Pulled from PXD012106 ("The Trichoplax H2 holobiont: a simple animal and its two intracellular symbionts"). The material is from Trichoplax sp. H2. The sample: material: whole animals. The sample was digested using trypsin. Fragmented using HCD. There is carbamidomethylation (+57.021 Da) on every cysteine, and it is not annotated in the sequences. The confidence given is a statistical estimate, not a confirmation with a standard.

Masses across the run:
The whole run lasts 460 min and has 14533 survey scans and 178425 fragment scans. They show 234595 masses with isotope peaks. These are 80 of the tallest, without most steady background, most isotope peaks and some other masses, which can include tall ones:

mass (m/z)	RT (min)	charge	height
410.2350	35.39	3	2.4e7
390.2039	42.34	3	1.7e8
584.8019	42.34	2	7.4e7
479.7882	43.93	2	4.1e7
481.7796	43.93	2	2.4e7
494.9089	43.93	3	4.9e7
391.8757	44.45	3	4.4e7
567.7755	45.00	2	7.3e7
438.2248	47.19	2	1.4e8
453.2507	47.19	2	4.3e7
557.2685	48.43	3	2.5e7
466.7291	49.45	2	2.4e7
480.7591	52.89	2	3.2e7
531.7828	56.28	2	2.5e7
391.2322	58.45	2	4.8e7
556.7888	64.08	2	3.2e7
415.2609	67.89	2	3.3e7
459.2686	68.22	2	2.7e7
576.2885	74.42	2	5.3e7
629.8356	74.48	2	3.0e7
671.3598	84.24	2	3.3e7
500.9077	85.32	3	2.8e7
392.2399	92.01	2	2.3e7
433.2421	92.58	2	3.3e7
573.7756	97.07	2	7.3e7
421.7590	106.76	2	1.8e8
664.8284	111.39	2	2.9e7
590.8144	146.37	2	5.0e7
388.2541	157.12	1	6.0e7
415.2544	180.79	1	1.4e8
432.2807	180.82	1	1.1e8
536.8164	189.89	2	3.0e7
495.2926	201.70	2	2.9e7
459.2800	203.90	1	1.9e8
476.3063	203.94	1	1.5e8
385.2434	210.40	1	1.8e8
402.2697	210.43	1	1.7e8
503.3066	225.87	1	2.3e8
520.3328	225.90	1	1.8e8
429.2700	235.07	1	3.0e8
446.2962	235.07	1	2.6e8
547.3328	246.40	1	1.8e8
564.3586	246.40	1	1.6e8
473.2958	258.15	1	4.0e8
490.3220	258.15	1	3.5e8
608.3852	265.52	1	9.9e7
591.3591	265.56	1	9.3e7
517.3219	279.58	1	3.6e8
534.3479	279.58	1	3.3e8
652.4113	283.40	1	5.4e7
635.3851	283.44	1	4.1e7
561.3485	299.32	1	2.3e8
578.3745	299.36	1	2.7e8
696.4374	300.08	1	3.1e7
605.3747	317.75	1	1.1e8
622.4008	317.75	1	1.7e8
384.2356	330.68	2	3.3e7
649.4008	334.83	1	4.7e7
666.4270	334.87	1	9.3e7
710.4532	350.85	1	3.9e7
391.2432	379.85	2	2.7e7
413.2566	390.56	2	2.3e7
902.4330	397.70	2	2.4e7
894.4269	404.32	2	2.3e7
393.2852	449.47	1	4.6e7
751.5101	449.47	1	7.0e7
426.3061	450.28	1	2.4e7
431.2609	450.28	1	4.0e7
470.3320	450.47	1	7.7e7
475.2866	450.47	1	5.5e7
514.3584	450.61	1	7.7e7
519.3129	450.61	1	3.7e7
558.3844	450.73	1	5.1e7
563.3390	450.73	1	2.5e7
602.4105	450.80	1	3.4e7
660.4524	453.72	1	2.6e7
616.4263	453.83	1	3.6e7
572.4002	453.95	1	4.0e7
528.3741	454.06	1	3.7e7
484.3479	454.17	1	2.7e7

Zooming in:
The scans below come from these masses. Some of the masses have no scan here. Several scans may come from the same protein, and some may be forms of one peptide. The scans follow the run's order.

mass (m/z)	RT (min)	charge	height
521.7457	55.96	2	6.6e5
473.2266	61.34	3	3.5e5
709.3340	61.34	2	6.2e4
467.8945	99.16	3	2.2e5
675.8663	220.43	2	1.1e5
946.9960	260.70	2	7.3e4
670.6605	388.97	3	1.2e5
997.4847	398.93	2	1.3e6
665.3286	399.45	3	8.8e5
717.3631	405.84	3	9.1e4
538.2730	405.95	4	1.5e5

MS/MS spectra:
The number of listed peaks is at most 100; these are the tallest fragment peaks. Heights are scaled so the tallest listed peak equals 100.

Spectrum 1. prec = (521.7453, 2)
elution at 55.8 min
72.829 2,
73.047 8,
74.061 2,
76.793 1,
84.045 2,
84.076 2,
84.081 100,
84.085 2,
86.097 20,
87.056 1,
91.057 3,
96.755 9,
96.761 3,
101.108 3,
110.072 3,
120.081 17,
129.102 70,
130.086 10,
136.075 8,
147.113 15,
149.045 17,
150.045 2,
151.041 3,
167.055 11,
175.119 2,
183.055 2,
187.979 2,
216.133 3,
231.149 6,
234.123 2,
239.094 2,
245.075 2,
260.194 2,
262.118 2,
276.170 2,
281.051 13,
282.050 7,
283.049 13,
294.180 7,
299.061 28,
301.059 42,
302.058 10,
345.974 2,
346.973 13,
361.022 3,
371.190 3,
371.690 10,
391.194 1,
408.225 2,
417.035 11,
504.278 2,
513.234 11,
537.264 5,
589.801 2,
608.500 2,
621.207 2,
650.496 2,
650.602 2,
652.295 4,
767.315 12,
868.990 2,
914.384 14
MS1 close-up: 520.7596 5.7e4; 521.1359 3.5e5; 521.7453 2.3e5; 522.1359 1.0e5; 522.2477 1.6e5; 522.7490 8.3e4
Ion assignments:
- imm. E-H2O, 84.045
- imm. K-NH3, 84.081
- imm. N, 87.056
- a1, 101.108
- imm. F, 120.081
- y1-H2O, 129.102
- y1-NH3, 130.086
- y1, 147.113
- b2, 276.170
- y2, 294.180
- b3, 391.194
- y3, 408.225
- prec-NH3²⁺, 513.234
- y4, 537.264
- y5, 652.295
- y6, 767.315
- y7, 914.384
First choice: KFDDENFK
Confidence: 99%
Could also be: nothing close
From: Peptidyl-prolyl cis-trans isomerase (TRIADDRAFT_37364, B3RS46, Trichoplax adhaerens)

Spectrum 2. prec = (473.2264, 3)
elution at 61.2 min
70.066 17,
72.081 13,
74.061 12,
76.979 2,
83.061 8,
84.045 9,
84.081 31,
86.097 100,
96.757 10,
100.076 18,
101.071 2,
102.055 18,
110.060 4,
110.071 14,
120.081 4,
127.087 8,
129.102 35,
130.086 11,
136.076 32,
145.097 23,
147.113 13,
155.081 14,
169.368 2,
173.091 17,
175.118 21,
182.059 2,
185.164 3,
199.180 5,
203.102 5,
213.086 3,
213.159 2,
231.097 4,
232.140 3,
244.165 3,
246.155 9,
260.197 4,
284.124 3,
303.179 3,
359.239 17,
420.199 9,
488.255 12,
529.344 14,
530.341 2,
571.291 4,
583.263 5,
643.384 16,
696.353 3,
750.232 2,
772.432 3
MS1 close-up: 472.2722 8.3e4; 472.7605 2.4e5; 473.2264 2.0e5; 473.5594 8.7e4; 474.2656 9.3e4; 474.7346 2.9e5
Ion assignments:
- imm. P, 70.066
- imm. L/I, 86.097
- imm. H, 110.071
- imm. Y, 136.076
- y1, 175.118
- y2, 232.140
- y3, 303.179
- b5, 420.199
- y5, 488.255
- y6-CH4SO, 571.291
- b6, 583.263
- b7, 696.353
First choice: HAGPGYLSM[Oxidation]ANAGR
Confidence: 99%
Could also be: nothing close
From: Peptidyl-prolyl cis-trans isomerase (TRIADDRAFT_37364, B3RS46, Trichoplax adhaerens)
Probably co-isolated: ATENGIIAR (2+, m/z 472.76): b2 173.091, y2 246.155, y3 359.239, y5 529.344, y6 643.384, y7 772.432

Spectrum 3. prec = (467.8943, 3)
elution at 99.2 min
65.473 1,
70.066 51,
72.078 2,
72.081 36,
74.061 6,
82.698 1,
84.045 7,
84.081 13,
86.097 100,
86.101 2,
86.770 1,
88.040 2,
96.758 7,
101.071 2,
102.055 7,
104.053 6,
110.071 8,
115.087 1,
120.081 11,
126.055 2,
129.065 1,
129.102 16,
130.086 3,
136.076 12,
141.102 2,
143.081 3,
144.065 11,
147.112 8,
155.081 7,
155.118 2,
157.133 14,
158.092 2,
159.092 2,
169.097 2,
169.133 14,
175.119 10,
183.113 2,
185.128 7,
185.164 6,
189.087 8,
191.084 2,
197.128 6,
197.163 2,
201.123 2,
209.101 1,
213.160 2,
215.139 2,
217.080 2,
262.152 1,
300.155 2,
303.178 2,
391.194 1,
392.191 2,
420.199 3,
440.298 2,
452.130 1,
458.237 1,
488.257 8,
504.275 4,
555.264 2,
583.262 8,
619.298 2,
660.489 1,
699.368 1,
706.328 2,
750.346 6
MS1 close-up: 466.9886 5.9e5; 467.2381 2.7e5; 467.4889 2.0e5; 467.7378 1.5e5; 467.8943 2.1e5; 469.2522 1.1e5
Relative to scan 2, the neutral mass is about 16.00 Da lighter. Recurring here: scan 2's b5, b6, y1, y3 and y5.
Ion assignments:
- imm. P, 70.066
- imm. L/I, 86.097
- int(AG-CO), 101.071
- imm. M, 104.053
- imm. H, 110.071
- int(AG), 129.065
- imm. Y, 136.076
- int(GP), 155.081
- y1-NH3, 158.092
- y1, 175.119
- int(LS-H2O), 183.113
- int(LS), 201.123
- b2, 209.101
- y3, 303.178
- b8²⁺, 392.191
- b5, 420.199
- y5, 488.257
- a6, 555.264
- b6, 583.262
- y6, 619.298
- y7, 706.328
First choice: HAGPGYLSMANAGR
Confidence: 99%
Could also be: nothing close
From: Peptidyl-prolyl cis-trans isomerase (TRIADDRAFT_37364, B3RS46, Trichoplax adhaerens)

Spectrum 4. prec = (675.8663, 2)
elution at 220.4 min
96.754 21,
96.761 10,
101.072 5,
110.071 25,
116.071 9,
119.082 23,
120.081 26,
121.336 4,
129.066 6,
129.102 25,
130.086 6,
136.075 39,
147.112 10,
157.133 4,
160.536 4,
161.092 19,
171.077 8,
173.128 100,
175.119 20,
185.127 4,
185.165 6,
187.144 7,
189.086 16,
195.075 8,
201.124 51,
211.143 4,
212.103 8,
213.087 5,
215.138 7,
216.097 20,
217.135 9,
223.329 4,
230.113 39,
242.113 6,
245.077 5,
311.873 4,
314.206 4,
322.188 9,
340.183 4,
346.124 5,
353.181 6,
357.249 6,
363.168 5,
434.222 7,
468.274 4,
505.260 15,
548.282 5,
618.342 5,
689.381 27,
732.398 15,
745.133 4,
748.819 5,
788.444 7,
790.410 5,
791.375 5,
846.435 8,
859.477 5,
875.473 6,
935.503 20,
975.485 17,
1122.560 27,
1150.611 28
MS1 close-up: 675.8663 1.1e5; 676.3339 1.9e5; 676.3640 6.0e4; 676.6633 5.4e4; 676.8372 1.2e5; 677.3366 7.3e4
Ion assignments:
- imm. F, 120.081
- y1-H2O, 129.102
- y1-NH3, 130.086
- y1, 147.112
- a2, 173.128
- b2, 201.124
- int(ATG-H2O), 212.103
- int(ATG), 230.113
- int(TNF), 363.168
- y4, 434.222
- y5, 505.260
- y6, 618.342
- y7, 689.381
- y8, 788.444
- y9, 935.503
- y11, 1150.611
First choice: TVTNFVALATGEK
Confidence: 99%
Could also be: nothing close
From: Peptidyl-prolyl cis-trans isomerase (TRIADDRAFT_37364, B3RS46, Trichoplax adhaerens)

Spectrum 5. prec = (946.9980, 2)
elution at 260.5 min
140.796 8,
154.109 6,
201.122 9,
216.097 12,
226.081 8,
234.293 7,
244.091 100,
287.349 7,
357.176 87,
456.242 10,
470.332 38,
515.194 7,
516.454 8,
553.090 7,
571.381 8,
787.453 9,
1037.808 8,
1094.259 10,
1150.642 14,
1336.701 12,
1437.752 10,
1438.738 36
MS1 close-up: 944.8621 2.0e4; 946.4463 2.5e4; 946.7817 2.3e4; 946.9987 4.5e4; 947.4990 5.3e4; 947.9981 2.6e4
Ion assignments:
- int(VT), 201.122
- a2, 216.097
- b2-H2O, 226.081
- b2, 244.091
- b3, 357.176
- b4, 456.242
- y4, 470.332
- y5, 571.381
- y7, 787.453
- y10, 1150.642
- y12, 1336.701
- y13, 1437.752
First choice: NELVTGEYSISETPLLK
Confidence: 99%
Could also be: nothing close
From: GOLD domain-containing protein (TRIADDRAFT_6732, B3S6D8, Trichoplax adhaerens)

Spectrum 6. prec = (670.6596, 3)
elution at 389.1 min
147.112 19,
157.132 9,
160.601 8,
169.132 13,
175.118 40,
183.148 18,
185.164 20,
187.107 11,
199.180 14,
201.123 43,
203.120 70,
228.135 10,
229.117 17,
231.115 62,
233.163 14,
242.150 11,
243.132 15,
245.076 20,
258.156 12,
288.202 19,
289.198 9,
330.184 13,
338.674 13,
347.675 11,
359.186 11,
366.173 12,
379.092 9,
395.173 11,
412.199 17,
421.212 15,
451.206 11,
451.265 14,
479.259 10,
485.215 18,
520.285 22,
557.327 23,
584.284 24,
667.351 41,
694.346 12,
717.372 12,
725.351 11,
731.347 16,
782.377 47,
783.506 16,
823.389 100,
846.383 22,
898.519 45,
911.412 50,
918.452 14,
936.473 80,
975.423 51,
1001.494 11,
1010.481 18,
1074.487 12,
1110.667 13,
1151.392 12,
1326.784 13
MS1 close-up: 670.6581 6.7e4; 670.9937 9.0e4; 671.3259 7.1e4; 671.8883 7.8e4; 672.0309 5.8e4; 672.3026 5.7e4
Ion assignments:
- y1, 175.118
- y2-CH4SO, 258.156
- b6-H2O²⁺, 338.674
- b6²⁺, 347.675
- b3, 366.173
- b7²⁺, 412.199
- a4, 451.265
- b4, 479.259
- y3, 485.215
- y4-CH4SO, 520.285
- y4, 584.284
- y5-CH4SO, 667.351
- b6, 694.346
- y5, 731.347
- y6-CH4SO, 782.377
- b7, 823.389
- y6, 846.383
- b8-H2O, 918.452
- b8, 936.473
- y7, 975.423
- y8, 1074.487
First choice: LHDLSQELVEDFVYM[Oxidation]R
Confidence: 98%
Could also be: nothing close
From: GOLD domain-containing protein (TRIADDRAFT_6732, B3S6D8, Trichoplax adhaerens)

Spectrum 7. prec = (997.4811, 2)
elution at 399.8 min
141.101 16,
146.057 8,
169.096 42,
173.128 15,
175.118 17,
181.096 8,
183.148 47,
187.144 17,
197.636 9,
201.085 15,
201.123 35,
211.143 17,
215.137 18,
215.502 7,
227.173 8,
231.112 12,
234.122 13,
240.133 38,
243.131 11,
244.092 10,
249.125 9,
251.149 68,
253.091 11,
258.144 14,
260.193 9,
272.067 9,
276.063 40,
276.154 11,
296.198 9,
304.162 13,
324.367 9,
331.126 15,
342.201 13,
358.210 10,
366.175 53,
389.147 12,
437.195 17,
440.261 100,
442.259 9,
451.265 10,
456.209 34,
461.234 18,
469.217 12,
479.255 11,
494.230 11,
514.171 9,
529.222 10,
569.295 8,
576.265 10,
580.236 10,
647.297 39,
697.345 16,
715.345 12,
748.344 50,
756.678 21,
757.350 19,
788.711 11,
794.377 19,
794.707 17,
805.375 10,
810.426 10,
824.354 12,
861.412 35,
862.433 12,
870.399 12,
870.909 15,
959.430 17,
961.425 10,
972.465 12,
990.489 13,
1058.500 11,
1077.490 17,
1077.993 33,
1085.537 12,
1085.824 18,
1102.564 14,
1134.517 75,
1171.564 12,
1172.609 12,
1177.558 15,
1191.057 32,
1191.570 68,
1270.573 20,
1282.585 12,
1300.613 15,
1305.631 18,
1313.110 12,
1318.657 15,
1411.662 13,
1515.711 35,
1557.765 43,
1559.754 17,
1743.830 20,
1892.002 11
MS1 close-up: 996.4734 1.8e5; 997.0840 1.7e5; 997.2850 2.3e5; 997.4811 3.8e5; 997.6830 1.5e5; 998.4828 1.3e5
Compared with scan 6, the neutral mass is about 16.01 Da lighter. The peaks in common include scan 6's b3, b4 and y1. Moved by the same mass: that scan's y3 to 469.217, y5 to 715.345, y7 to 959.430, y8 to 1058.500.
Ion assignments:
- y1, 175.118
- b2, 251.149
- b3, 366.175
- a4, 451.265
- y3, 469.217
- b4, 479.255
- y5, 715.345
- b7-H2O, 805.375
- y7, 959.430
- y8, 1058.500
- y9, 1171.564
- y10-H2O, 1282.585
- y10, 1300.613
- y11-NH3, 1411.662
- y12, 1515.711
- y14, 1743.830
First choice: LHDLSQELVEDFVYMR
Confidence: 90%
Could also be: nothing close
From: GOLD domain-containing protein (TRIADDRAFT_6732, B3S6D8, Trichoplax adhaerens)

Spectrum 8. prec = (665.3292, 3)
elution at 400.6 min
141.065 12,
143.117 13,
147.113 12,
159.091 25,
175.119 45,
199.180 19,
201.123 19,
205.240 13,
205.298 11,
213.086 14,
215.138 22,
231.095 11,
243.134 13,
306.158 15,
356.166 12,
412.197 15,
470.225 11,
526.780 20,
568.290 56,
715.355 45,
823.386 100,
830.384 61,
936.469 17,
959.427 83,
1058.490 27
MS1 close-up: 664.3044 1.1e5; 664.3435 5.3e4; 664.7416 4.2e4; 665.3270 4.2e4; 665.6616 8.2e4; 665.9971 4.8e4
The same neutral mass as scan 7, at another charge. Shared peaks include scan 7's y1, y5, y7 and y8.
Ion assignments:
- y1, 175.119
- int(LS), 201.123
- int(EL-CO), 215.138
- int(EL), 243.134
- y2, 306.158
- b7²⁺, 412.197
- y4, 568.290
- y5, 715.355
- b7, 823.386
- y6, 830.384
- b8, 936.469
- y7, 959.427
- y8, 1058.490
First choice: LHDLSQELVEDFVYMR
Confidence: 99%
Could also be: nothing close
From: GOLD domain-containing protein (TRIADDRAFT_6732, B3S6D8, Trichoplax adhaerens)

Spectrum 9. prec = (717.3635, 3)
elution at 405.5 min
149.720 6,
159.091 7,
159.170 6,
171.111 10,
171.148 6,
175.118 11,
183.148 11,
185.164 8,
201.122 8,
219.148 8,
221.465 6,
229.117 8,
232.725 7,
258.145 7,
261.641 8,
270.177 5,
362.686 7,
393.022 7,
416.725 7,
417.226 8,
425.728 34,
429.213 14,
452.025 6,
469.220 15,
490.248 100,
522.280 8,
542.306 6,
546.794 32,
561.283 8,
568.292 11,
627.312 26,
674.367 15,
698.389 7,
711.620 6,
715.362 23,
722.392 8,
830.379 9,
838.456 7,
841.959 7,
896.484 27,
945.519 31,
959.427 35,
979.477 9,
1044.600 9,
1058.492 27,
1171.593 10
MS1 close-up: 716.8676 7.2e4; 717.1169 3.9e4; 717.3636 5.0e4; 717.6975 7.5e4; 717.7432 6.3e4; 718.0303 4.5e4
Relative to scan 8, the neutral mass is about 156.10 Da heavier. Recurring here: scan 8's y1, y4, y5, y6, y7 and y8. Moved by the same mass, divided by the ion's charge: scan 8's b7 to 979.477 (b8 here), b7²⁺ to 490.248 (b8²⁺ here).
Ion assignments:
- y1, 175.118
- int(LS), 201.122
- int(DL), 229.117
- b4²⁺, 261.641
- b7-H2O²⁺, 416.725
- b7²⁺, 425.728
- y3, 469.220
- b8²⁺, 490.248
- b4, 522.280
- b9²⁺, 546.794
- y4, 568.292
- y5, 715.362
- b6, 722.392
- y6, 830.379
- y7, 959.427
- b8, 979.477
- y8, 1058.492
- y9, 1171.593
First choice: RLHDLSQELVEDFVYMR
Confidence: 99%
Could also be: nothing close
From: GOLD domain-containing protein (TRIADDRAFT_6732, B3S6D8, Trichoplax adhaerens)

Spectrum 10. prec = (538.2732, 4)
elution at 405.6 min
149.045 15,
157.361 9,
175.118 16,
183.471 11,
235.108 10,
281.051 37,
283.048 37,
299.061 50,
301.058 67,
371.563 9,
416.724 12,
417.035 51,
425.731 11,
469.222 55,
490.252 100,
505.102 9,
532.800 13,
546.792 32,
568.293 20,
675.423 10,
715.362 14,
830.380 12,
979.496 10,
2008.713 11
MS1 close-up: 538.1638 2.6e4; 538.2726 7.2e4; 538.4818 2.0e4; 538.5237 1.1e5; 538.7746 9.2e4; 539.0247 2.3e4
Same neutral mass as scan 9, at another charge and at about the same time. Recurring here: that scan's b8, b8²⁺, b9²⁺, y1, y3, y4, y5 and y6.
Ion assignments:
- y1, 175.118
- b7-H2O²⁺, 416.724
- b7²⁺, 425.731
- y3, 469.222
- b8²⁺, 490.252
- b9²⁺, 546.792
- y4, 568.293
- y5, 715.362
- y6, 830.380
- b8, 979.496
First choice: RLHDLSQELVEDFVYMR
Confidence: 99%
Could also be: nothing close
From: GOLD domain-containing protein (TRIADDRAFT_6732, B3S6D8, Trichoplax adhaerens)

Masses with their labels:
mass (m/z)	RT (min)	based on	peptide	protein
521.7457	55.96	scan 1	KFDDENFK	Peptidyl-prolyl cis-trans isomerase (B3RS46)
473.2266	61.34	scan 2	HAGPGYLSM[Oxidation]ANAGR	Peptidyl-prolyl cis-trans isomerase (B3RS46)
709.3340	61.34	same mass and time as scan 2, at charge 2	HAGPGYLSM[Oxidation]ANAGR	Peptidyl-prolyl cis-trans isomerase (B3RS46)
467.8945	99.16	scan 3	HAGPGYLSMANAGR	Peptidyl-prolyl cis-trans isomerase (B3RS46)
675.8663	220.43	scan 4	TVTNFVALATGEK	Peptidyl-prolyl cis-trans isomerase (B3RS46)
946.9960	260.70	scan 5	NELVTGEYSISETPLLK	GOLD domain-containing protein (B3S6D8)
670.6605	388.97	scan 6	LHDLSQELVEDFVYM[Oxidation]R	GOLD domain-containing protein (B3S6D8)
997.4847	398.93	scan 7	LHDLSQELVEDFVYMR	GOLD domain-containing protein (B3S6D8)
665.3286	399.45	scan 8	LHDLSQELVEDFVYMR	GOLD domain-containing protein (B3S6D8)
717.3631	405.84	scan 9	RLHDLSQELVEDFVYMR	GOLD domain-containing protein (B3S6D8)
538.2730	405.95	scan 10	RLHDLSQELVEDFVYMR	GOLD domain-containing protein (B3S6D8)

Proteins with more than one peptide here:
- Scans 1, 2, 3 and 4: 3 peptides of Peptidyl-prolyl cis-trans isomerase (TRIADDRAFT_37364, B3RS46, Trichoplax adhaerens). These scans cover residues 58-70, 108-115 and 118-131 of its 202 residues.
- Scans 5, 6, 7, 8, 9 and 10: 3 peptides of GOLD domain-containing protein (TRIADDRAFT_6732, B3S6D8, Trichoplax adhaerens). These scans cover residues 32-48 and 129-145 of its 195 residues.